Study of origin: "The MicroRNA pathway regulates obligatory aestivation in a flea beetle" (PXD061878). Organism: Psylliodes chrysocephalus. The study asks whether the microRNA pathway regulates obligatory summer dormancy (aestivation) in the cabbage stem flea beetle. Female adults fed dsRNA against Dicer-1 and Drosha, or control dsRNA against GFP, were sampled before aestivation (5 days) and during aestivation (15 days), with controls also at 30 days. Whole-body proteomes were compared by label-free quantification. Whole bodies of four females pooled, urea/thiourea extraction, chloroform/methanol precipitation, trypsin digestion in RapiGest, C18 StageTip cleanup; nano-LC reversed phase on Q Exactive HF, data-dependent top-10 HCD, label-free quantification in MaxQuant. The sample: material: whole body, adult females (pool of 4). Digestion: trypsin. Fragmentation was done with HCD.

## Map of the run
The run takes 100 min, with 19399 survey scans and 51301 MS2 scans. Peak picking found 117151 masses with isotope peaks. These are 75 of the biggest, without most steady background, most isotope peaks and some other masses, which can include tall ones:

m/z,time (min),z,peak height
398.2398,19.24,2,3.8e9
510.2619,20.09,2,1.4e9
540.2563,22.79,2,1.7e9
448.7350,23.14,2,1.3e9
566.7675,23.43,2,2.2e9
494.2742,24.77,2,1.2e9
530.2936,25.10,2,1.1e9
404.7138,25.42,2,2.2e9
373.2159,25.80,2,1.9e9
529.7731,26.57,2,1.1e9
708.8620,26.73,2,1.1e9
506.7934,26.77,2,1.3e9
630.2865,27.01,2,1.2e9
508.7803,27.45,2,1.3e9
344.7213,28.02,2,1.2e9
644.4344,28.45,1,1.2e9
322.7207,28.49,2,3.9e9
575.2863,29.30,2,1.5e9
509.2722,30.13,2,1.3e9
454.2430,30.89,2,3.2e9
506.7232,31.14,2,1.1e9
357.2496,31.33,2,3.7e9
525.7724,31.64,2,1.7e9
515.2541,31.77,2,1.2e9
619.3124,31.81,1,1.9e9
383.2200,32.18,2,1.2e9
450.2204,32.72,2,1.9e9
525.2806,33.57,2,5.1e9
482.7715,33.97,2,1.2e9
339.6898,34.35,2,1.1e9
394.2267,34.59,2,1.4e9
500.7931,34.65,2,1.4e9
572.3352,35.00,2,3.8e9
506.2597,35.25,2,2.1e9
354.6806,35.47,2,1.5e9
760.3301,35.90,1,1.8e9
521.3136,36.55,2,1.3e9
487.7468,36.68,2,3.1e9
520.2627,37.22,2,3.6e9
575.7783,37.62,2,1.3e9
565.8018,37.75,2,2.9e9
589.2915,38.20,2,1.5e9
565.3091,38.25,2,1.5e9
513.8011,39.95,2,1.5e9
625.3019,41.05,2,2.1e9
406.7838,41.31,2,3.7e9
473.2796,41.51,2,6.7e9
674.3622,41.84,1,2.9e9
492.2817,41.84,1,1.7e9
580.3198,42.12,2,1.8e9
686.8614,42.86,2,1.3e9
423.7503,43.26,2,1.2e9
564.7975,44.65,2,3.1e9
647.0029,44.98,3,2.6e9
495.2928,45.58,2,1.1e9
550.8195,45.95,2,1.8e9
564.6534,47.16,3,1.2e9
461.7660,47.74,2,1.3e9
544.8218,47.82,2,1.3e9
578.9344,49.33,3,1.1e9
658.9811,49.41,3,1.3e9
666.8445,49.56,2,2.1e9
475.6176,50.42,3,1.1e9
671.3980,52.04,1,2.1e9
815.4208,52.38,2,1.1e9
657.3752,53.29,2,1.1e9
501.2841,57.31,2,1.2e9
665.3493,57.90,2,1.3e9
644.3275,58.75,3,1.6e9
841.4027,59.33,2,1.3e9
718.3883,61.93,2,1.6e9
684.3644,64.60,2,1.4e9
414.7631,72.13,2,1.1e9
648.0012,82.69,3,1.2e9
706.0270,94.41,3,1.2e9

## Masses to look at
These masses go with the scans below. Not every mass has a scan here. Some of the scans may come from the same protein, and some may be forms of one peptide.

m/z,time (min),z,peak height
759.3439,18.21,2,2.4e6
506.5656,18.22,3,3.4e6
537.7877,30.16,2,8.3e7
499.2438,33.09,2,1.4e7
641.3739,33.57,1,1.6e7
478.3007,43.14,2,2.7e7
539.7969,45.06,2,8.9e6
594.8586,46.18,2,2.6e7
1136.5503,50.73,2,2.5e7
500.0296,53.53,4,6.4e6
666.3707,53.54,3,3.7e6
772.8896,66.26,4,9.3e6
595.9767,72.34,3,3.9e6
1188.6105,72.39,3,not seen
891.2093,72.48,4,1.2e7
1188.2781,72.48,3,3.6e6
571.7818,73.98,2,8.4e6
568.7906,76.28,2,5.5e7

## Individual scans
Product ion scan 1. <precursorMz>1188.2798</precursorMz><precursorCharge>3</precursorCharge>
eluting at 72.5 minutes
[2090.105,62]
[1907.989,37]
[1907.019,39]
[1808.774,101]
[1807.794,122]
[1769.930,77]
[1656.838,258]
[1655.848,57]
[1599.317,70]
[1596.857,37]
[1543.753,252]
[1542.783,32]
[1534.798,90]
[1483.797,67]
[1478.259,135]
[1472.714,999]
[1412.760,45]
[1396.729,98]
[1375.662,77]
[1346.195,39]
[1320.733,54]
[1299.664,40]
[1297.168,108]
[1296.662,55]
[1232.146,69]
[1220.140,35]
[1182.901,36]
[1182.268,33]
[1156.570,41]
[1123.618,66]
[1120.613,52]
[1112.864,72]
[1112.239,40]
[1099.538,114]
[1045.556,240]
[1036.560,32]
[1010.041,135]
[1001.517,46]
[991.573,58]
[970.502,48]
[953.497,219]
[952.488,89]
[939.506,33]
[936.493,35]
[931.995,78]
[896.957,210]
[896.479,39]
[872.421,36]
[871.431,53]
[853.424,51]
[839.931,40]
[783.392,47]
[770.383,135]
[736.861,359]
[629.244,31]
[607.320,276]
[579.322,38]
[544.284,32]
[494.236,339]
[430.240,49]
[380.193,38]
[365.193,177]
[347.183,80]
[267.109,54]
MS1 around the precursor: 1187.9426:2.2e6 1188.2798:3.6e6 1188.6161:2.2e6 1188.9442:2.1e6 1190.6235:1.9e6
Putative IDs: {"NIHEIYTVEGPAAFLHILAPPYNSEVAANPSAR isolated at M+1": "99%"}
Assignments:
[2090.105,62] <b19>
[1907.989,37] <unassigned>
[1907.019,39] <unassigned>
[1808.774,101] <unassigned>
[1807.794,122] <unassigned>
[1769.930,77] <y17>
[1656.838,258] <y16>
[1655.848,57] <b15>
[1599.317,70] <y30^2+>
[1596.857,37] <unassigned>
[1543.753,252] <y15>
[1542.783,32] <unassigned>
[1534.798,90] <y29^2+>
[1483.797,67] <unassigned>
[1478.259,135] <y28^2+>
[1472.714,999] <y14>
[1412.760,45] <unassigned>
[1396.729,98] <y27^2+>
[1375.662,77] <y13>
[1346.195,39] <y26^2+>
[1320.733,54] <unassigned>
[1299.664,40] <unassigned>
[1297.168,108] <y25^2+ 13C>
[1296.662,55] <y25^2+>
[1232.146,69] <y24^2+>
[1220.140,35] <unassigned>
[1182.901,36] <unassigned>
[1182.268,33] <p-NH3^3+>
[1156.570,41] <b10>
[1123.618,66] <unassigned>
[1120.613,52] <unassigned>
[1112.864,72] <unassigned>
[1112.239,40] <y31^3+>
[1099.538,114] <b9>
[1045.556,240] <b19^2+>
[1036.560,32] <b19-H2O^2+>
[1010.041,135] <b18^2+>
[1001.517,46] <unassigned>
[991.573,58] <unassigned>
[970.502,48] <b8>
[953.497,219] <b17^2+>
[952.488,89] <b8-H2O>
[939.506,33] <unassigned>
[936.493,35] <unassigned>
[931.995,78] <unassigned>
[896.957,210] <b16^2+>
[896.479,39] <unassigned>
[872.421,36] <unassigned>
[871.431,53] <b7>
[853.424,51] <b7-H2O>
[839.931,40] <unassigned>
[783.392,47] <unassigned>
[770.383,135] <b6>
[736.861,359] <y14^2+>
[629.244,31] <unassigned>
[607.320,276] <b5>
[579.322,38] <a5>
[544.284,32] <y5>
[494.236,339] <b4>
[430.240,49] <y4>
[380.193,38] <internal-IHE>
[365.193,177] <b3>
[347.183,80] <b3-H2O>
[267.109,54] <internal-HE>

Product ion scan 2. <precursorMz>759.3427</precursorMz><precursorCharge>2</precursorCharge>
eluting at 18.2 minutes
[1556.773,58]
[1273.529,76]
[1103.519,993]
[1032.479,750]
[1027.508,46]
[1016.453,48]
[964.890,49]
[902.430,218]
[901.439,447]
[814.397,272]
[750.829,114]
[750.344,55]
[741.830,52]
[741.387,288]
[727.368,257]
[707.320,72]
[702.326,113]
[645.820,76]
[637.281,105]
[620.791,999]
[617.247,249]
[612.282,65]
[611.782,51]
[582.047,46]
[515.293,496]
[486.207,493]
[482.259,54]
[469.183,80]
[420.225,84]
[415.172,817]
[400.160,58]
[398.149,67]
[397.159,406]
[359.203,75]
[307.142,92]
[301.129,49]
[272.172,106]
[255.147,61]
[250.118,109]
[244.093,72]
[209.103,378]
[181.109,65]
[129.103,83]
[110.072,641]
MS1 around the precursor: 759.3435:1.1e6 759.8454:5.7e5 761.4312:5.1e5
Putative IDs: {"NYHAMSSPDGVSPR": "99%"}
Assignments:
[1556.773,58] <unassigned>
[1273.529,76] <unassigned>
[1103.519,993] <y11>
[1032.479,750] <y10>
[1027.508,46] <unassigned>
[1016.453,48] <unassigned>
[964.890,49] <unassigned>
[902.430,218] <unassigned>
[901.439,447] <y9>
[814.397,272] <y8>
[750.829,114] <p-NH3^2+>
[750.344,55] <p-H2O^2+>
[741.830,52] <unassigned>
[741.387,288] <unassigned>
[727.368,257] <y7>
[707.320,72] <unassigned>
[702.326,113] <y13^2+>
[645.820,76] <unassigned>
[637.281,105] <unassigned>
[620.791,999] <y12^2+>
[617.247,249] <b5>
[612.282,65] <y12-NH3^2+>
[611.782,51] <y12-H2O^2+>
[582.047,46] <unassigned>
[515.293,496] <y5>
[486.207,493] <b4>
[482.259,54] <unassigned>
[469.183,80] <b4-NH3>
[420.225,84] <unassigned>
[415.172,817] <b3>
[400.160,58] <unassigned>
[398.149,67] <b3-NH3>
[397.159,406] <b3-H2O>
[359.203,75] <y3>
[307.142,92] <unassigned>
[301.129,49] <internal-YH>
[272.172,106] <y2>
[255.147,61] <y2-NH3>
[250.118,109] <a2>
[244.093,72] <unassigned>
[209.103,378] <internal-HA>
[181.109,65] <internal-HA-CO>
[129.103,83] <unassigned>
[110.072,641] <imm. H>

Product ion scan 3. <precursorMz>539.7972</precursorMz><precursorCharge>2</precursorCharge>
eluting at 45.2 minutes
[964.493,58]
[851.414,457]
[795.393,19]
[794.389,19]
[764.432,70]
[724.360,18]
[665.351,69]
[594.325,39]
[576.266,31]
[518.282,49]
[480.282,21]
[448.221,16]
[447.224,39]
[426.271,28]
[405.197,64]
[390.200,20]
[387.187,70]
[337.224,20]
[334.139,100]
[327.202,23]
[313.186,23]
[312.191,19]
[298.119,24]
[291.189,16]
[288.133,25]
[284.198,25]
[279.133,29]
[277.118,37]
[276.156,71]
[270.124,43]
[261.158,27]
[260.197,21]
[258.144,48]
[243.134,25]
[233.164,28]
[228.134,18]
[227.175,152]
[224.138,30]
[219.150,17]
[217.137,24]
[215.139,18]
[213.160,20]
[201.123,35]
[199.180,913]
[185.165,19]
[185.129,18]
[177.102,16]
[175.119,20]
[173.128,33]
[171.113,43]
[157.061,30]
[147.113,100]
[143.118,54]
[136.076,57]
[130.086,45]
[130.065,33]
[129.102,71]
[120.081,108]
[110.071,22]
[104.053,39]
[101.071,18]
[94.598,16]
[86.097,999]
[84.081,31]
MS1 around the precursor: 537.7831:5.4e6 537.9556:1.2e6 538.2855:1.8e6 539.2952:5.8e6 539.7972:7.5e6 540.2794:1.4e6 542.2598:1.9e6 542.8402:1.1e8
Putative IDs: {"LIGEFLEEK isolated at M+1": "99%"}
Assignments:
[964.493,58] <y8>
[851.414,457] <y7>
[795.393,19] <y6 13C>
[794.389,19] <y6>
[764.432,70] <unassigned>
[724.360,18] <unassigned>
[665.351,69] <y5>
[594.325,39] <unassigned>
[576.266,31] <unassigned>
[518.282,49] <y4>
[480.282,21] <unassigned>
[448.221,16] <unassigned>
[447.224,39] <internal-IGEF>
[426.271,28] <unassigned>
[405.197,64] <y3>
[390.200,20] <internal-EFL>
[387.187,70] <y3-H2O>
[337.224,20] <unassigned>
[334.139,100] <internal-GEF>
[327.202,23] <unassigned>
[313.186,23] <unassigned>
[312.191,19] <unassigned>
[298.119,24] <unassigned>
[291.189,16] <unassigned>
[288.133,25] <unassigned>
[284.198,25] <b3>
[279.133,29] <unassigned>
[277.118,37] <internal-EF>
[276.156,71] <y2>
[270.124,43] <unassigned>
[261.158,27] <internal-FL>
[260.197,21] <unassigned>
[258.144,48] <y2-H2O>
[243.134,25] <internal-LE>
[233.164,28] <internal-FL-CO>
[228.134,18] <unassigned>
[227.175,152] <b2>
[224.138,30] <unassigned>
[219.150,17] <unassigned>
[217.137,24] <unassigned>
[215.139,18] <internal-LE-CO>
[213.160,20] <unassigned>
[201.123,35] <unassigned>
[199.180,913] <a2>
[185.165,19] <unassigned>
[185.129,18] <unassigned>
[177.102,16] <unassigned>
[175.119,20] <unassigned>
[173.128,33] <unassigned>
[171.113,43] <internal-IG>
[157.061,30] <unassigned>
[147.113,100] <y1>
[143.118,54] <internal-IG-CO>
[136.076,57] <unassigned>
[130.086,45] <y1-NH3>
[130.065,33] <unassigned>
[129.102,71] <y1-H2O>
[120.081,108] <imm. F>
[110.071,22] <unassigned>
[104.053,39] <unassigned>
[101.071,18] <unassigned>
[94.598,16] <unassigned>
[86.097,999] <imm. L/I>
[84.081,31] <imm. K-NH3>

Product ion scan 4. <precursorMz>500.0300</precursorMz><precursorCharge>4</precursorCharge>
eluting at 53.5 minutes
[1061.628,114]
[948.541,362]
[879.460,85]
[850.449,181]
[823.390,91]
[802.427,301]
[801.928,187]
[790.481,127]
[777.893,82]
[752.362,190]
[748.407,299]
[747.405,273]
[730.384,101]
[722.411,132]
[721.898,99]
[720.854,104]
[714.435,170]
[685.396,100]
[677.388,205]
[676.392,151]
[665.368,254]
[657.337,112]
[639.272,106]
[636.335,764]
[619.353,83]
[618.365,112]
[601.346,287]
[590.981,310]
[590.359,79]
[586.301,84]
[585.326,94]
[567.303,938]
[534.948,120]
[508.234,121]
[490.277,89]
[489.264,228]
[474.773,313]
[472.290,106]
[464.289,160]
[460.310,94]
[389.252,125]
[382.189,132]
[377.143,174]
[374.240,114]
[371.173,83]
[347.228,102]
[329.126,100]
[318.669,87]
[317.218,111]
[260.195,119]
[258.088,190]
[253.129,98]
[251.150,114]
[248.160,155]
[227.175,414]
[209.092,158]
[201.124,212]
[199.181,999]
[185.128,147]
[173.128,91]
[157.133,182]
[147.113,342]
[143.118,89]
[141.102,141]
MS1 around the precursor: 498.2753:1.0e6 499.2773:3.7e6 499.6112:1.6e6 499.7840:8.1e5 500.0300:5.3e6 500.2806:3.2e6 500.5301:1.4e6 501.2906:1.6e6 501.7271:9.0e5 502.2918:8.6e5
Putative IDs: {"LLAPC[+57.0215]LHMLPHLHFGLK": "99%"}
Assignments:
[1061.628,114] <y9>
[948.541,362] <y8>
[879.460,85] <unassigned>
[850.449,181] <y14^2+>
[823.390,91] <unassigned>
[802.427,301] <y13^2+ 13C>
[801.928,187] <y13^2+>
[790.481,127] <unassigned>
[777.893,82] <unassigned>
[752.362,190] <internal-PC[+57.0215]LHML>
[748.407,299] <unassigned>
[747.405,273] <unassigned>
[730.384,101] <unassigned>
[722.411,132] <unassigned>
[721.898,99] <y12^2+>
[720.854,104] <unassigned>
[714.435,170] <y6>
[685.396,100] <unassigned>
[677.388,205] <unassigned>
[676.392,151] <unassigned>
[665.368,254] <y11^2+>
[657.337,112] <unassigned>
[639.272,106] <internal-PC[+57.0215]LHM>
[636.335,764] <unassigned>
[619.353,83] <unassigned>
[618.365,112] <unassigned>
[601.346,287] <y5>
[590.981,310] <y15^3+>
[590.359,79] <unassigned>
[586.301,84] <unassigned>
[585.326,94] <unassigned>
[567.303,938] <y14^3+>
[534.948,120] <y13^3+>
[508.234,121] <internal-PC[+57.0215]LH>
[490.277,89] <unassigned>
[489.264,228] <unassigned>
[474.773,313] <y8^2+>
[472.290,106] <unassigned>
[464.289,160] <y4>
[460.310,94] <unassigned>
[389.252,125] <unassigned>
[382.189,132] <internal-LHM>
[377.143,174] <unassigned>
[374.240,114] <unassigned>
[371.173,83] <internal-PC[+57.0215]L>
[347.228,102] <unassigned>
[329.126,100] <internal-APC[+57.0215]>
[318.669,87] <unassigned>
[317.218,111] <y3>
[260.195,119] <y2>
[258.088,190] <internal-PC[+57.0215]>
[253.129,98] <unassigned>
[251.150,114] <internal-LH>
[248.160,155] <unassigned>
[227.175,414] <b2>
[209.092,158] <unassigned>
[201.124,212] <y5^3+>
[199.181,999] <a2>
[185.128,147] <internal-LA>
[173.128,91] <unassigned>
[157.133,182] <internal-LA-CO>
[147.113,342] <y1>
[143.118,89] <unassigned>
[141.102,141] <unassigned>
Likely also present: KFLTQEIFDNLK [z=3] - 374.240 -> y3 | 389.252 -> b3 | 489.264 -> y4 | 618.365 -> b5 | 636.335 -> y5 | 747.405 -> b6

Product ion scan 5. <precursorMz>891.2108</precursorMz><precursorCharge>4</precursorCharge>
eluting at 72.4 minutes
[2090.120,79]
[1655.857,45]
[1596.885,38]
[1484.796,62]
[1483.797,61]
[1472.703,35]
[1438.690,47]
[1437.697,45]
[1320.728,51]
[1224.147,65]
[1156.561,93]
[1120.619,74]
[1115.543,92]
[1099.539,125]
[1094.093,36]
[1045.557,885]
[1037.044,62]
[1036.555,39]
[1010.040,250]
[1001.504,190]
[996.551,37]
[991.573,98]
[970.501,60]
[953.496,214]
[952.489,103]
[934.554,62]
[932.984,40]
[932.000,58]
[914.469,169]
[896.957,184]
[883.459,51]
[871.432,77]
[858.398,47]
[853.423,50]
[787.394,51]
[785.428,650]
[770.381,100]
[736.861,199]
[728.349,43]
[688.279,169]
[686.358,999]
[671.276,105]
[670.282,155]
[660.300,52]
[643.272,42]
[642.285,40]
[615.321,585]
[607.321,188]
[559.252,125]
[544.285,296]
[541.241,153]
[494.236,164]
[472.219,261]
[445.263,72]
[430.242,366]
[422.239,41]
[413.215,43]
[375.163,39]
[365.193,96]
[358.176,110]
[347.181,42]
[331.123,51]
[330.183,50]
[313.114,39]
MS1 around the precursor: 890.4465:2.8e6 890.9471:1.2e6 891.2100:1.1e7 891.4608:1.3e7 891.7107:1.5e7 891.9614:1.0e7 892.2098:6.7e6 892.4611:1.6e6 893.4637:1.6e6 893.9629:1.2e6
Putative IDs: {"NIHEIYTVEGPAAFLHILAPPYNSEVAANPSAR": "99%"}
Assignments:
[2090.120,79] <b19>
[1655.857,45] <b15>
[1596.885,38] <unassigned>
[1484.796,62] <unassigned>
[1483.797,61] <unassigned>
[1472.703,35] <y14>
[1438.690,47] <unassigned>
[1437.697,45] <unassigned>
[1320.728,51] <unassigned>
[1224.147,65] <b22^2+>
[1156.561,93] <b10>
[1120.619,74] <unassigned>
[1115.543,92] <y11>
[1099.539,125] <b9>
[1094.093,36] <b20^2+>
[1045.557,885] <b19^2+>
[1037.044,62] <b19-NH3^2+>
[1036.555,39] <b19-H2O^2+>
[1010.040,250] <b18^2+>
[1001.504,190] <y10>
[996.551,37] <unassigned>
[991.573,98] <unassigned>
[970.501,60] <b8>
[953.496,214] <b17^2+>
[952.489,103] <b8-H2O>
[934.554,62] <unassigned>
[932.984,40] <unassigned>
[932.000,58] <unassigned>
[914.469,169] <y9>
[896.957,184] <b16^2+>
[883.459,51] <b24^3+>
[871.432,77] <b7>
[858.398,47] <unassigned>
[853.423,50] <b7-H2O>
[787.394,51] <unassigned>
[785.428,650] <y8>
[770.381,100] <b6>
[736.861,199] <y14^2+>
[728.349,43] <y14-NH3^2+>
[688.279,169] <unassigned>
[686.358,999] <y7>
[671.276,105] <unassigned>
[670.282,155] <unassigned>
[660.300,52] <unassigned>
[643.272,42] <unassigned>
[642.285,40] <unassigned>
[615.321,585] <y6>
[607.321,188] <b5>
[559.252,125] <internal-PPYNS>
[544.285,296] <y5>
[541.241,153] <unassigned>
[494.236,164] <b4>
[472.219,261] <internal-PPYN>
[445.263,72] <unassigned>
[430.242,366] <y4>
[422.239,41] <unassigned>
[413.215,43] <y4-NH3>
[375.163,39] <unassigned>
[365.193,96] <b3>
[358.176,110] <internal-PPY>
[347.181,42] <b3-H2O>
[331.123,51] <internal-NSE>
[330.183,50] <unassigned>
[313.114,39] <internal-NSE-H2O>

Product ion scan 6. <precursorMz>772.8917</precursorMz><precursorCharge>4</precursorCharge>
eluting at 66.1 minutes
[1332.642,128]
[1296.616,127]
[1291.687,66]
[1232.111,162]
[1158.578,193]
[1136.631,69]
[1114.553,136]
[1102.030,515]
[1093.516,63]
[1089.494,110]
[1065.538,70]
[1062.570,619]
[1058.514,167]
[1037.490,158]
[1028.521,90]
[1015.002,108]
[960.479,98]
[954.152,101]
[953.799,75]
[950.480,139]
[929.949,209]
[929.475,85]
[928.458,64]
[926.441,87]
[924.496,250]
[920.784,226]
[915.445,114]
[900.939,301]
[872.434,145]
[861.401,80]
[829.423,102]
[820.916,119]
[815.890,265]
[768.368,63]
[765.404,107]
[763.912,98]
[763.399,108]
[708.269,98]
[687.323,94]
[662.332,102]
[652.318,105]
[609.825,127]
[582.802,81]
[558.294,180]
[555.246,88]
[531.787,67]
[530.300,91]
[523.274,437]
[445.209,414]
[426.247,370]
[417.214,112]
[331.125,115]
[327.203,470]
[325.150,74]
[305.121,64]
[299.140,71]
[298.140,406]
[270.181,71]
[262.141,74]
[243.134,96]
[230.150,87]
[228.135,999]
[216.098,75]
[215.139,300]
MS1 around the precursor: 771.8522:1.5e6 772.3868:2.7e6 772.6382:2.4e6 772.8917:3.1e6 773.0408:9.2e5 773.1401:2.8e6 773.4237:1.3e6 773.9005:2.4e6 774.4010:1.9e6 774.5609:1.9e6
Putative IDs: {"NIVPAEFISSEVC[+57.0215]DSFTKPSLLEPHNR isolated at M+2": "99%"}
Assignments:
[1332.642,128] <unassigned>
[1296.616,127] <y22^2+>
[1291.687,66] <unassigned>
[1232.111,162] <y21^2+>
[1158.578,193] <y20^2+>
[1136.631,69] <unassigned>
[1114.553,136] <unassigned>
[1102.030,515] <y19^2+>
[1093.516,63] <y19-NH3^2+>
[1089.494,110] <unassigned>
[1065.538,70] <unassigned>
[1062.570,619] <y9>
[1058.514,167] <y18^2+>
[1037.490,158] <unassigned>
[1028.521,90] <unassigned>
[1015.002,108] <y17^2+>
[960.479,98] <unassigned>
[954.152,101] <unassigned>
[953.799,75] <y25^3+>
[950.480,139] <y16^2+>
[929.949,209] <unassigned>
[929.475,85] <unassigned>
[928.458,64] <unassigned>
[926.441,87] <unassigned>
[924.496,250] <unassigned>
[920.784,226] <y24^3+>
[915.445,114] <unassigned>
[900.939,301] <y15^2+>
[872.434,145] <unassigned>
[861.401,80] <unassigned>
[829.423,102] <unassigned>
[820.916,119] <y14^2+>
[815.890,265] <unassigned>
[768.368,63] <unassigned>
[765.404,107] <y6>
[763.912,98] <unassigned>
[763.399,108] <y13^2+>
[708.269,98] <unassigned>
[687.323,94] <unassigned>
[662.332,102] <unassigned>
[652.318,105] <y5>
[609.825,127] <unassigned>
[582.802,81] <unassigned>
[558.294,180] <internal-PAEFI>
[555.246,88] <unassigned>
[531.787,67] <y9^2+>
[530.300,91] <unassigned>
[523.274,437] <y4>
[445.209,414] <internal-PAEF>
[426.247,370] <unassigned>
[417.214,112] <unassigned>
[331.125,115] <unassigned>
[327.203,470] <b3>
[325.150,74] <unassigned>
[305.121,64] <unassigned>
[299.140,71] <unassigned>
[298.140,406] <internal-PAE>
[270.181,71] <unassigned>
[262.141,74] <y4^2+>
[243.134,96] <internal-LE>
[230.150,87] <internal-TK>
[228.135,999] <b2>
[216.098,75] <unassigned>
[215.139,300] <internal-LE-CO>

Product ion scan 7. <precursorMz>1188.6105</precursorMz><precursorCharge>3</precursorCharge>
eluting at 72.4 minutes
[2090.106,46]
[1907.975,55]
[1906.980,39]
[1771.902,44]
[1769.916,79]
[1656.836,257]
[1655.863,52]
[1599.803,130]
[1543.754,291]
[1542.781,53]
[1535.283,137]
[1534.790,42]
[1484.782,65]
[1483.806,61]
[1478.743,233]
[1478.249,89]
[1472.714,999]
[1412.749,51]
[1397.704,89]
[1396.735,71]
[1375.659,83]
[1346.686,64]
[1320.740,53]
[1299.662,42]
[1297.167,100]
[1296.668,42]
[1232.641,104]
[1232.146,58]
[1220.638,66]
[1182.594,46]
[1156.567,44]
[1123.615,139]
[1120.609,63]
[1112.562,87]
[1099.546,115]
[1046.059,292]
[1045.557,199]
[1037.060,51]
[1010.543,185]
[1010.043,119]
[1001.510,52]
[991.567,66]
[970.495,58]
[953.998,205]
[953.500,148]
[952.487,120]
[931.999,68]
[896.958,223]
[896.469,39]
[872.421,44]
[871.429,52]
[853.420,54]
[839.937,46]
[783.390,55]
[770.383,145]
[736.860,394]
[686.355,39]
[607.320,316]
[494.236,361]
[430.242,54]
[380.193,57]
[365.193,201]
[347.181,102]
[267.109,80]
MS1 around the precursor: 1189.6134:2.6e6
Putative IDs: {"NIHEIYTVEGPAAFLHILAPPYNSEVAANPSAR isolated at M+2": "99%"}
Assignments:
[2090.106,46] <b19>
[1907.975,55] <y18 13C>
[1906.980,39] <y18>
[1771.902,44] <unassigned>
[1769.916,79] <y17>
[1656.836,257] <y16>
[1655.863,52] <b15>
[1599.803,130] <unassigned>
[1543.754,291] <y15>
[1542.781,53] <b14>
[1535.283,137] <y29^2+ 13C>
[1534.790,42] <y29^2+>
[1484.782,65] <unassigned>
[1483.806,61] <unassigned>
[1478.743,233] <y28^2+ 13C>
[1478.249,89] <y28^2+>
[1472.714,999] <y14>
[1412.749,51] <unassigned>
[1397.704,89] <unassigned>
[1396.735,71] <y27^2+>
[1375.659,83] <y13>
[1346.686,64] <unassigned>
[1320.740,53] <unassigned>
[1299.662,42] <unassigned>
[1297.167,100] <y25^2+ 13C>
[1296.668,42] <y25^2+>
[1232.641,104] <y24^2+ 13C>
[1232.146,58] <y24^2+>
[1220.638,66] <unassigned>
[1182.594,46] <unassigned>
[1156.567,44] <b10>
[1123.615,139] <unassigned>
[1120.609,63] <unassigned>
[1112.562,87] <unassigned>
[1099.546,115] <b9>
[1046.059,292] <b19^2+ 13C>
[1045.557,199] <b19^2+>
[1037.060,51] <b19-NH3^2+>
[1010.543,185] <y19^2+>
[1010.043,119] <b18^2+>
[1001.510,52] <y10>
[991.567,66] <unassigned>
[970.495,58] <b8>
[953.998,205] <y18^2+>
[953.500,148] <b17^2+>
[952.487,120] <b8-H2O>
[931.999,68] <unassigned>
[896.958,223] <b16^2+>
[896.469,39] <y9-H2O>
[872.421,44] <unassigned>
[871.429,52] <b7>
[853.420,54] <b7-H2O>
[839.937,46] <unassigned>
[783.390,55] <unassigned>
[770.383,145] <b6>
[736.860,394] <y14^2+>
[686.355,39] <y7>
[607.320,316] <b5>
[494.236,361] <b4>
[430.242,54] <y4>
[380.193,57] <internal-IHE>
[365.193,201] <b3>
[347.181,102] <b3-H2O>
[267.109,80] <internal-HE>

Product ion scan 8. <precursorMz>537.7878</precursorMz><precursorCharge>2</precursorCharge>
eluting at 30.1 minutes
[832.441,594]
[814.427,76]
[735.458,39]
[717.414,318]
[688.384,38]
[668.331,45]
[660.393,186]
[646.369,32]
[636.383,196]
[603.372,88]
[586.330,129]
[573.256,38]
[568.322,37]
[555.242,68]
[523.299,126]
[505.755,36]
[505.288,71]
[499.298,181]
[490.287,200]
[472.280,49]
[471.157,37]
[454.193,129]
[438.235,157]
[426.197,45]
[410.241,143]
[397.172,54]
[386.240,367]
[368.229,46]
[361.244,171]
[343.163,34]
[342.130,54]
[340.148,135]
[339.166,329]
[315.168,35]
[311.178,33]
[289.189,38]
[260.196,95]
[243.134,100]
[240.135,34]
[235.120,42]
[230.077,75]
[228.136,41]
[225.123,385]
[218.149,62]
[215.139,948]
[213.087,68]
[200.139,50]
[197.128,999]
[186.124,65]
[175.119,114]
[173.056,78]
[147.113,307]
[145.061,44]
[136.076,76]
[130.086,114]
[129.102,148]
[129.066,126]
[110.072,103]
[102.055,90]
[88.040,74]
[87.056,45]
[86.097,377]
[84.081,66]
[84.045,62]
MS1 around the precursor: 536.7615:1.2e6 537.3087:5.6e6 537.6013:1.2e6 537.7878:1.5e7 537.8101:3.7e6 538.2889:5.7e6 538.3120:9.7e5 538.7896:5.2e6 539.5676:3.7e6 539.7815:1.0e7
Putative IDs: {"VQDETLELK": "40%", "INDLETELK": "35%"}
Assignments (top candidate):
[832.441,594] <unassigned>
[814.427,76] <unassigned>
[735.458,39] <unassigned>
[717.414,318] <unassigned>
[688.384,38] <unassigned>
[668.331,45] <b6-H2O>
[660.393,186] <unassigned>
[646.369,32] <unassigned>
[636.383,196] <unassigned>
[603.372,88] <y5>
[586.330,129] <unassigned>
[573.256,38] <b5>
[568.322,37] <unassigned>
[555.242,68] <b5-H2O>
[523.299,126] <unassigned>
[505.755,36] <unassigned>
[505.288,71] <unassigned>
[499.298,181] <unassigned>
[490.287,200] <unassigned>
[472.280,49] <unassigned>
[471.157,37] <unassigned>
[454.193,129] <b4-H2O>
[438.235,157] <unassigned>
[426.197,45] <unassigned>
[410.241,143] <unassigned>
[397.172,54] <unassigned>
[386.240,367] <unassigned>
[368.229,46] <unassigned>
[361.244,171] <unassigned>
[343.163,34] <b3>
[342.130,54] <unassigned>
[340.148,135] <unassigned>
[339.166,329] <unassigned>
[315.168,35] <a3>
[311.178,33] <unassigned>
[289.189,38] <unassigned>
[260.196,95] <y2>
[243.134,100] <unassigned>
[240.135,34] <unassigned>
[235.120,42] <unassigned>
[230.077,75] <unassigned>
[228.136,41] <b2>
[225.123,385] <unassigned>
[218.149,62] <unassigned>
[215.139,948] <unassigned>
[213.087,68] <unassigned>
[200.139,50] <a2>
[197.128,999] <unassigned>
[186.124,65] <unassigned>
[175.119,114] <unassigned>
[173.056,78] <unassigned>
[147.113,307] <y1>
[145.061,44] <unassigned>
[136.076,76] <unassigned>
[130.086,114] <y1-NH3>
[129.102,148] <y1-H2O>
[129.066,126] <unassigned>
[110.072,103] <unassigned>
[102.055,90] <imm. E>
[88.040,74] <imm. D>
[87.056,45] <unassigned>
[86.097,377] <imm. L/I>
[84.081,66] <imm. K-NH3>
[84.045,62] <imm. E-H2O>

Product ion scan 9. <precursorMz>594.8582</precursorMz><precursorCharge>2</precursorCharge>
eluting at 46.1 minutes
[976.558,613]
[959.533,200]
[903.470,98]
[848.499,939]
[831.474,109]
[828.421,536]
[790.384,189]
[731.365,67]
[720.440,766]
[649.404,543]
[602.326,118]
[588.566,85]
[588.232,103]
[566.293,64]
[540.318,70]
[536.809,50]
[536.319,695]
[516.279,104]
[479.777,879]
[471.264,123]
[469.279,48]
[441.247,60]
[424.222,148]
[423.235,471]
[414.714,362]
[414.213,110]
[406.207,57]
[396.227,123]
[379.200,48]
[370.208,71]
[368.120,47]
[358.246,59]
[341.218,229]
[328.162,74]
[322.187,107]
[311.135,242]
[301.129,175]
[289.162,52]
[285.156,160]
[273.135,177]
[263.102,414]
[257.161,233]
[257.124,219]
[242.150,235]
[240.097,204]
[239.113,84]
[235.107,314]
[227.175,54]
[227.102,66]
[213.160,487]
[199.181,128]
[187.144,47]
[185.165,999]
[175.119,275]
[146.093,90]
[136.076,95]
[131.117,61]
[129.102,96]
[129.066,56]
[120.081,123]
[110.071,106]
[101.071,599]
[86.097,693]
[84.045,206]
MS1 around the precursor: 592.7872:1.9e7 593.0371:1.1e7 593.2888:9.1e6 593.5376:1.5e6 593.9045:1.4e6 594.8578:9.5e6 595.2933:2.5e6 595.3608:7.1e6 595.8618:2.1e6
Putative IDs: {"VLQQAIITFR": "99%"}
Assignments:
[976.558,613] <y8>
[959.533,200] <y8-NH3>
[903.470,98] <unassigned>
[848.499,939] <y7>
[831.474,109] <y7-NH3>
[828.421,536] <unassigned>
[790.384,189] <unassigned>
[731.365,67] <unassigned>
[720.440,766] <y6>
[649.404,543] <y5>
[602.326,118] <unassigned>
[588.566,85] <unassigned>
[588.232,103] <unassigned>
[566.293,64] <unassigned>
[540.318,70] <b5>
[536.809,50] <y9-NH3^2+>
[536.319,695] <y4>
[516.279,104] <unassigned>
[479.777,879] <y8-H2O^2+>
[471.264,123] <unassigned>
[469.279,48] <b4>
[441.247,60] <internal-LQQA>
[424.222,148] <unassigned>
[423.235,471] <y3>
[414.714,362] <unassigned>
[414.213,110] <unassigned>
[406.207,57] <y3-NH3>
[396.227,123] <unassigned>
[379.200,48] <unassigned>
[370.208,71] <internal-LQQ>
[368.120,47] <unassigned>
[358.246,59] <unassigned>
[341.218,229] <b3>
[328.162,74] <internal-QQA>
[322.187,107] <y2>
[311.135,242] <unassigned>
[301.129,175] <unassigned>
[289.162,52] <unassigned>
[285.156,160] <unassigned>
[273.135,177] <unassigned>
[263.102,414] <unassigned>
[257.161,233] <unassigned>
[257.124,219] <internal-QQ>
[242.150,235] <internal-LQ>
[240.097,204] <unassigned>
[239.113,84] <unassigned>
[235.107,314] <unassigned>
[227.175,54] <internal-II>
[227.102,66] <unassigned>
[213.160,487] <b2>
[199.181,128] <internal-II-CO>
[187.144,47] <unassigned>
[185.165,999] <a2>
[175.119,275] <y1>
[146.093,90] <unassigned>
[136.076,95] <unassigned>
[131.117,61] <unassigned>
[129.102,96] <unassigned>
[129.066,56] <unassigned>
[120.081,123] <imm. F>
[110.071,106] <unassigned>
[101.071,599] <imm. Q>
[86.097,693] <imm. L/I>
[84.045,206] <imm. Q-NH3>

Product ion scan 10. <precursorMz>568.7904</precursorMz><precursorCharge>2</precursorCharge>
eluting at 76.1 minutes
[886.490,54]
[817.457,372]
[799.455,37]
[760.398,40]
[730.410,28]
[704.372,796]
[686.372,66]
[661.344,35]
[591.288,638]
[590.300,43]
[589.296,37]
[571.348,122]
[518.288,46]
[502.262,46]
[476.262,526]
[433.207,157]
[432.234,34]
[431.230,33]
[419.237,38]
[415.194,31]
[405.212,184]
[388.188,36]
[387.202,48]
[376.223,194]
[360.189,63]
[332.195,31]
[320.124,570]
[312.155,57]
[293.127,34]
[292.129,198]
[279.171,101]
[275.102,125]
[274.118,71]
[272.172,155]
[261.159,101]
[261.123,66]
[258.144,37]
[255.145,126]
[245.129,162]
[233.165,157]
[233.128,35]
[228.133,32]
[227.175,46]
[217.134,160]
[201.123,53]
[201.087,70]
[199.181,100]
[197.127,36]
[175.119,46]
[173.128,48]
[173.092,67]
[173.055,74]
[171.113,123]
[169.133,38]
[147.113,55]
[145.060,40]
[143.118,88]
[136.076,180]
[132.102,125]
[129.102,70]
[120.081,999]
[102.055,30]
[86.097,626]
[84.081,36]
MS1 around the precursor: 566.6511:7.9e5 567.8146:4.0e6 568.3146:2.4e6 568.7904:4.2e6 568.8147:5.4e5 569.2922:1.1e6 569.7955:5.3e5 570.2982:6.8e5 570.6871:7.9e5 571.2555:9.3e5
Putative IDs: unassigned

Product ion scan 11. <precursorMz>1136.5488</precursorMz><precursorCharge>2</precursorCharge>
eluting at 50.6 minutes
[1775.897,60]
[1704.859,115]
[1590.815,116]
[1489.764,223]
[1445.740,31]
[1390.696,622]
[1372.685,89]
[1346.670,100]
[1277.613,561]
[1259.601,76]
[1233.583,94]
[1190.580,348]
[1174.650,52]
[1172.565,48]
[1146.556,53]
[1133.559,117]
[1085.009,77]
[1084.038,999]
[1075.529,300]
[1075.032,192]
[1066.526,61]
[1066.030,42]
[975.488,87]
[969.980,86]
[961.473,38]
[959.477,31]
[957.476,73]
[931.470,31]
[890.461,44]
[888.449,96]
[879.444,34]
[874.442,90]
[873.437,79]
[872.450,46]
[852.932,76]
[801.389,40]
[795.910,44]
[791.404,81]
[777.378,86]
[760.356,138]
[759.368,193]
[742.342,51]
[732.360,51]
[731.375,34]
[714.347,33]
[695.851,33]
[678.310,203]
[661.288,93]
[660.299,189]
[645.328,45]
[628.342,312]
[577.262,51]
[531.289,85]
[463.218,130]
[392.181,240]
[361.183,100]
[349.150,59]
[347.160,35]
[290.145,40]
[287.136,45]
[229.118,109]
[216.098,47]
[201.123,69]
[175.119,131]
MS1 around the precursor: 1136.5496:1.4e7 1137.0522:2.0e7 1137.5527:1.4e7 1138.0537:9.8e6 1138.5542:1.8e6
Putative IDs: no peptide assigned

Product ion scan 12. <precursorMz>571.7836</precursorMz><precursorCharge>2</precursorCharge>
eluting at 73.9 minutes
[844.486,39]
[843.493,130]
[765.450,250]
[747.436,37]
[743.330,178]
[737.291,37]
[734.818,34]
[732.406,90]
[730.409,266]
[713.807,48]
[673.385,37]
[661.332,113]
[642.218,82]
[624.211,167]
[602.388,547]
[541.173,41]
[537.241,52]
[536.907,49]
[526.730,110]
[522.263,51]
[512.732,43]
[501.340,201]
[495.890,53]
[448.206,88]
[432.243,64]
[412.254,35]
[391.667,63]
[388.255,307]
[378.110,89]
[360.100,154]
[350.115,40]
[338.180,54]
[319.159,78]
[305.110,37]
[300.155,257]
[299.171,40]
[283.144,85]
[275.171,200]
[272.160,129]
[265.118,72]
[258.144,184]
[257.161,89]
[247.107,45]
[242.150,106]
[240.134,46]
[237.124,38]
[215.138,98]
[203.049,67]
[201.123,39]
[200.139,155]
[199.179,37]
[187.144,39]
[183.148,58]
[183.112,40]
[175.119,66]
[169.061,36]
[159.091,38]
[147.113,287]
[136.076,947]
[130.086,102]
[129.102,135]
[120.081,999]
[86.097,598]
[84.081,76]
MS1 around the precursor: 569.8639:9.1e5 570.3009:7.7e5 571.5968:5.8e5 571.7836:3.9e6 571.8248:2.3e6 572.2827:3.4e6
Putative IDs: {"C[+39.9949]SFYTILQK": "70%"}
Assignments:
[844.486,39] <unassigned>
[843.493,130] <unassigned>
[765.450,250] <y6>
[747.436,37] <y6-H2O>
[743.330,178] <unassigned>
[737.291,37] <b6-H2O>
[734.818,34] <unassigned>
[732.406,90] <unassigned>
[730.409,266] <unassigned>
[713.807,48] <unassigned>
[673.385,37] <unassigned>
[661.332,113] <unassigned>
[642.218,82] <b5>
[624.211,167] <b5-H2O>
[602.388,547] <y5>
[541.173,41] <b4>
[537.241,52] <unassigned>
[536.907,49] <unassigned>
[526.730,110] <unassigned>
[522.263,51] <unassigned>
[512.732,43] <unassigned>
[501.340,201] <y4>
[495.890,53] <unassigned>
[448.206,88] <unassigned>
[432.243,64] <unassigned>
[412.254,35] <unassigned>
[391.667,63] <unassigned>
[388.255,307] <y3>
[378.110,89] <b3>
[360.100,154] <b3-H2O>
[350.115,40] <a3>
[338.180,54] <unassigned>
[319.159,78] <unassigned>
[305.110,37] <unassigned>
[300.155,257] <unassigned>
[299.171,40] <unassigned>
[283.144,85] <unassigned>
[275.171,200] <y2>
[272.160,129] <unassigned>
[265.118,72] <internal-YT>
[258.144,184] <y2-NH3>
[257.161,89] <y2-H2O>
[247.107,45] <internal-YT-H2O>
[242.150,106] <internal-LQ>
[240.134,46] <unassigned>
[237.124,38] <internal-YT-CO>
[215.138,98] <internal-TI>
[203.049,67] <a2>
[201.123,39] <unassigned>
[200.139,155] <unassigned>
[199.179,37] <unassigned>
[187.144,39] <internal-TI-CO>
[183.148,58] <unassigned>
[183.112,40] <unassigned>
[175.119,66] <unassigned>
[169.061,36] <unassigned>
[159.091,38] <unassigned>
[147.113,287] <y1>
[136.076,947] <imm. Y>
[130.086,102] <y1-NH3>
[129.102,135] <y1-H2O>
[120.081,999] <imm. F>
[86.097,598] <imm. L/I>
[84.081,76] <imm. K-NH3>

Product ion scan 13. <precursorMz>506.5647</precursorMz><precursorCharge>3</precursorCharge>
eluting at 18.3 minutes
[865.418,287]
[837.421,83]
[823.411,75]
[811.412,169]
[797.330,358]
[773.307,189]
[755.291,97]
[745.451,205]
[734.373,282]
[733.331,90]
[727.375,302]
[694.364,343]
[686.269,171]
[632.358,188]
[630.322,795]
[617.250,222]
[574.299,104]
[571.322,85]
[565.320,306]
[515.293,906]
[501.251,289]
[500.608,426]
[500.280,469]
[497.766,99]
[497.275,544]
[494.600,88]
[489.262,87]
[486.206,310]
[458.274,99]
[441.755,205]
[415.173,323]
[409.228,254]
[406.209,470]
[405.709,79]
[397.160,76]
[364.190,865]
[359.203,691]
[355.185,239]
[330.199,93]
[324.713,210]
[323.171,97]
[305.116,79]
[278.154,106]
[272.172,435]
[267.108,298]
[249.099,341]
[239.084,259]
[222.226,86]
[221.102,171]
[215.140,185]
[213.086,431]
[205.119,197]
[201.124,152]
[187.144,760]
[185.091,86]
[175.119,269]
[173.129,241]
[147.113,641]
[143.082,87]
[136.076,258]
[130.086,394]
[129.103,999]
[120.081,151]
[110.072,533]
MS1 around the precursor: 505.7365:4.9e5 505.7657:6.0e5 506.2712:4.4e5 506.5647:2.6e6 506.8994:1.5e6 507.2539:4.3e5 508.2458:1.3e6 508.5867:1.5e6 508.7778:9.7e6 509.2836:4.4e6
Same neutral mass as scan 2, in a different charge state and at about the same time. Shared peaks include scan 2's b3, b4, b5, y2, y3, y5 and y7.
Putative IDs: {"NYHAMSSPDGVSPR": "99%"}
Assignments:
[865.418,287] <unassigned>
[837.421,83] <unassigned>
[823.411,75] <unassigned>
[811.412,169] <unassigned>
[797.330,358] <unassigned>
[773.307,189] <b7-H2O>
[755.291,97] <unassigned>
[745.451,205] <unassigned>
[734.373,282] <unassigned>
[733.331,90] <unassigned>
[727.375,302] <y7>
[694.364,343] <unassigned>
[686.269,171] <b6-H2O>
[632.358,188] <unassigned>
[630.322,795] <y6>
[617.250,222] <b5>
[574.299,104] <unassigned>
[571.322,85] <unassigned>
[565.320,306] <unassigned>
[515.293,906] <y5>
[501.251,289] <unassigned>
[500.608,426] <unassigned>
[500.280,469] <unassigned>
[497.766,99] <unassigned>
[497.275,544] <unassigned>
[494.600,88] <unassigned>
[489.262,87] <unassigned>
[486.206,310] <b4>
[458.274,99] <y4>
[441.755,205] <unassigned>
[415.173,323] <b3>
[409.228,254] <unassigned>
[406.209,470] <unassigned>
[405.709,79] <unassigned>
[397.160,76] <b3-H2O>
[364.190,865] <y7^2+>
[359.203,691] <y3>
[355.185,239] <y7-H2O^2+>
[330.199,93] <unassigned>
[324.713,210] <unassigned>
[323.171,97] <unassigned>
[305.116,79] <unassigned>
[278.154,106] <unassigned>
[272.172,435] <y2>
[267.108,298] <unassigned>
[249.099,341] <unassigned>
[239.084,259] <unassigned>
[222.226,86] <unassigned>
[221.102,171] <unassigned>
[215.140,185] <unassigned>
[213.086,431] <unassigned>
[205.119,197] <unassigned>
[201.124,152] <unassigned>
[187.144,760] <unassigned>
[185.091,86] <unassigned>
[175.119,269] <y1>
[173.129,241] <unassigned>
[147.113,641] <unassigned>
[143.082,87] <unassigned>
[136.076,258] <imm. Y>
[130.086,394] <unassigned>
[129.103,999] <unassigned>
[120.081,151] <unassigned>
[110.072,533] <imm. H>

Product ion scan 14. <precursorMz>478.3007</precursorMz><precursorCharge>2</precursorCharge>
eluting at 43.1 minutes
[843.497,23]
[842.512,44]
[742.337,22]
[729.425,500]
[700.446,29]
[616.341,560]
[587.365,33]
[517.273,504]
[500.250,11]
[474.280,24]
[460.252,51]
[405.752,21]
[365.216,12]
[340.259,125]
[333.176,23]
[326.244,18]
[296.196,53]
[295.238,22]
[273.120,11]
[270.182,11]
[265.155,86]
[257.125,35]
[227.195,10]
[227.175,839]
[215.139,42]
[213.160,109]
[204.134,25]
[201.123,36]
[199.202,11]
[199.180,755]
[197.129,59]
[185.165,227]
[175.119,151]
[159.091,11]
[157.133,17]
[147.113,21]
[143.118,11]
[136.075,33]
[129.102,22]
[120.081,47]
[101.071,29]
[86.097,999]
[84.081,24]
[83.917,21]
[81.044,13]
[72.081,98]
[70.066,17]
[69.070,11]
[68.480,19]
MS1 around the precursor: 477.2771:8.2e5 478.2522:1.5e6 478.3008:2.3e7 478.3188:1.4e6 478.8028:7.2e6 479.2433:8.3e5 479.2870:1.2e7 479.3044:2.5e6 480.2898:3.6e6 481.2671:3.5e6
Putative IDs: {"ILIVGGLDR": "99%"}
Assignments:
[843.497,23] <unassigned>
[842.512,44] <y8>
[742.337,22] <unassigned>
[729.425,500] <y7>
[700.446,29] <unassigned>
[616.341,560] <y6>
[587.365,33] <unassigned>
[517.273,504] <y5>
[500.250,11] <y5-NH3>
[474.280,24] <unassigned>
[460.252,51] <y4>
[405.752,21] <unassigned>
[365.216,12] <y7^2+>
[340.259,125] <b3>
[333.176,23] <unassigned>
[326.244,18] <internal-LIV>
[296.196,53] <unassigned>
[295.238,22] <unassigned>
[273.120,11] <y2-NH3>
[270.182,11] <internal-IVG>
[265.155,86] <unassigned>
[257.125,35] <unassigned>
[227.195,10] <unassigned>
[227.175,839] <b2>
[215.139,42] <unassigned>
[213.160,109] <internal-IV>
[204.134,25] <unassigned>
[201.123,36] <unassigned>
[199.202,11] <unassigned>
[199.180,755] <a2>
[197.129,59] <unassigned>
[185.165,227] <internal-IV-CO>
[175.119,151] <y1>
[159.091,11] <unassigned>
[157.133,17] <unassigned>
[147.113,21] <unassigned>
[143.118,11] <unassigned>
[136.075,33] <unassigned>
[129.102,22] <unassigned>
[120.081,47] <unassigned>
[101.071,29] <unassigned>
[86.097,999] <imm. L/I>
[84.081,24] <unassigned>
[83.917,21] <unassigned>
[81.044,13] <unassigned>
[72.081,98] <imm. V>
[70.066,17] <unassigned>
[69.070,11] <unassigned>
[68.480,19] <unassigned>

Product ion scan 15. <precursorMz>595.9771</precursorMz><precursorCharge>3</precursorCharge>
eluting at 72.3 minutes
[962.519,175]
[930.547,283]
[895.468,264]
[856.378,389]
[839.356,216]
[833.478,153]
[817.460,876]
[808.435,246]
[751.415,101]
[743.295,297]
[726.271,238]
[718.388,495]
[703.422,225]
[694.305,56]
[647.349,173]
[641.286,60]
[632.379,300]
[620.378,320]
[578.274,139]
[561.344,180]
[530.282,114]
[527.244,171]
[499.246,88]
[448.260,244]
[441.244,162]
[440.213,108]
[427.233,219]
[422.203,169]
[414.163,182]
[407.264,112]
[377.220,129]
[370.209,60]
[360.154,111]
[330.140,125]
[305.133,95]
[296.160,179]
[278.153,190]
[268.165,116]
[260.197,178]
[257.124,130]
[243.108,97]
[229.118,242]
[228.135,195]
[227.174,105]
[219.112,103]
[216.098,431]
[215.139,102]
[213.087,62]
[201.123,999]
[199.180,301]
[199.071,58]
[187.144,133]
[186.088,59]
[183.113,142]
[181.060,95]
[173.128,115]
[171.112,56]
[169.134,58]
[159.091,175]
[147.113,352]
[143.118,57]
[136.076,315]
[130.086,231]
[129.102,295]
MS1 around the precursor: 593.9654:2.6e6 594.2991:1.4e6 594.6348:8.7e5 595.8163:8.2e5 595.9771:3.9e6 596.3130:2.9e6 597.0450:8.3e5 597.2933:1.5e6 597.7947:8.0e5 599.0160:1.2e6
Putative IDs: {"SQNPSDNIINAAIAVMK": "99%"}
Assignments:
[962.519,175] <unassigned>
[930.547,283] <y9>
[895.468,264] <unassigned>
[856.378,389] <b8>
[839.356,216] <b8-NH3>
[833.478,153] <unassigned>
[817.460,876] <y8>
[808.435,246] <unassigned>
[751.415,101] <unassigned>
[743.295,297] <b7>
[726.271,238] <b7-NH3>
[718.388,495] <unassigned>
[703.422,225] <y7>
[694.305,56] <unassigned>
[647.349,173] <unassigned>
[641.286,60] <unassigned>
[632.379,300] <y6>
[620.378,320] <unassigned>
[578.274,139] <unassigned>
[561.344,180] <y5>
[530.282,114] <unassigned>
[527.244,171] <internal-PSDNI>
[499.246,88] <unassigned>
[448.260,244] <y4>
[441.244,162] <unassigned>
[440.213,108] <unassigned>
[427.233,219] <unassigned>
[422.203,169] <unassigned>
[414.163,182] <internal-NPSD>
[407.264,112] <unassigned>
[377.220,129] <y3>
[370.209,60] <internal-INAA>
[360.154,111] <unassigned>
[330.140,125] <b3>
[305.133,95] <unassigned>
[296.160,179] <unassigned>
[278.153,190] <y2>
[268.165,116] <unassigned>
[260.197,178] <unassigned>
[257.124,130] <internal-NAA>
[243.108,97] <unassigned>
[229.118,242] <unassigned>
[228.135,195] <unassigned>
[227.174,105] <unassigned>
[219.112,103] <unassigned>
[216.098,431] <b2>
[215.139,102] <unassigned>
[213.087,62] <unassigned>
[201.123,999] <unassigned>
[199.180,301] <unassigned>
[199.071,58] <b2-NH3>
[187.144,133] <unassigned>
[186.088,59] <unassigned>
[183.113,142] <unassigned>
[181.060,95] <unassigned>
[173.128,115] <unassigned>
[171.112,56] <unassigned>
[169.134,58] <unassigned>
[159.091,175] <unassigned>
[147.113,352] <y1>
[143.118,57] <unassigned>
[136.076,315] <unassigned>
[130.086,231] <y1-NH3>
[129.102,295] <y1-H2O>

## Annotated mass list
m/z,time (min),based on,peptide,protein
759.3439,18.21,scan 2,NYHAMSSPDGVSPR,2-aminoethanethiol dioxygenase (A0A9P0GE01)
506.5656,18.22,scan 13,NYHAMSSPDGVSPR,2-aminoethanethiol dioxygenase (A0A9P0GE01)
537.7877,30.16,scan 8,VQDETLELK (only a guess),"Msx2-interacting protein (A0A9P0G7R8), if the peptide is right"
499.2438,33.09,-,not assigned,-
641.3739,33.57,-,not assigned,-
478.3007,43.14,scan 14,ILIVGGLDR,Lysine--tRNA ligase (A0A9P0CNK6)
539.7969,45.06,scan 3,LIGEFLEEK isolated at M+1,Lysine--tRNA ligase (A0A9P0CNK6)
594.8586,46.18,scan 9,VLQQAIITFR,2-aminoethanethiol dioxygenase (A0A9P0GE01)
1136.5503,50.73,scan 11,not assigned,-
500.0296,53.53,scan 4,LLAPC[+57.0215]LHMLPHLHFGLK,Lysine--tRNA ligase (A0A9P0CNK6)
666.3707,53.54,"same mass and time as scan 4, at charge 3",LLAPC[+57.0215]LHMLPHLHFGLK,Lysine--tRNA ligase (A0A9P0CNK6)
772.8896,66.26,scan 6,NIVPAEFISSEVC[+57.0215]DSFTKPSLLEPHNR isolated at M+2,2-aminoethanethiol dioxygenase (A0A9P0GE01)
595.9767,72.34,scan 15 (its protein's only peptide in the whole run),SQNPSDNIINAAIAVMK,Apolipoprotein D (A0A9P0CUD7) (rests on one peptide)
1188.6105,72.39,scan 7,NIHEIYTVEGPAAFLHILAPPYNSEVAANPSAR isolated at M+2,2-aminoethanethiol dioxygenase (A0A9P0GE01)
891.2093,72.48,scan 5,NIHEIYTVEGPAAFLHILAPPYNSEVAANPSAR,2-aminoethanethiol dioxygenase (A0A9P0GE01)
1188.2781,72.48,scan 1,NIHEIYTVEGPAAFLHILAPPYNSEVAANPSAR isolated at M+1,2-aminoethanethiol dioxygenase (A0A9P0GE01)
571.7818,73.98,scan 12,C[+39.9949]SFYTILQK (uncertain),"2-aminoethanethiol dioxygenase (A0A9P0GE01), if the peptide is right"
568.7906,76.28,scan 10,not assigned,-

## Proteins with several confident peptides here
- Scans 1, 2, 5, 6, 7, 9 and 13: 4 peptides of 2-aminoethanethiol dioxygenase (PSYICH_LOCUS7308, A0A9P0GE01). These scans cover residues 8-17 and 125-198 of its 246 residues. Scan 12 may belong here too.
- Scans 3, 4 and 14: 3 peptides of Lysine--tRNA ligase (PSYICH_LOCUS4064, A0A9P0CNK6). These scans cover residues 200-216, 301-309 and 440-448 of its 588 residues.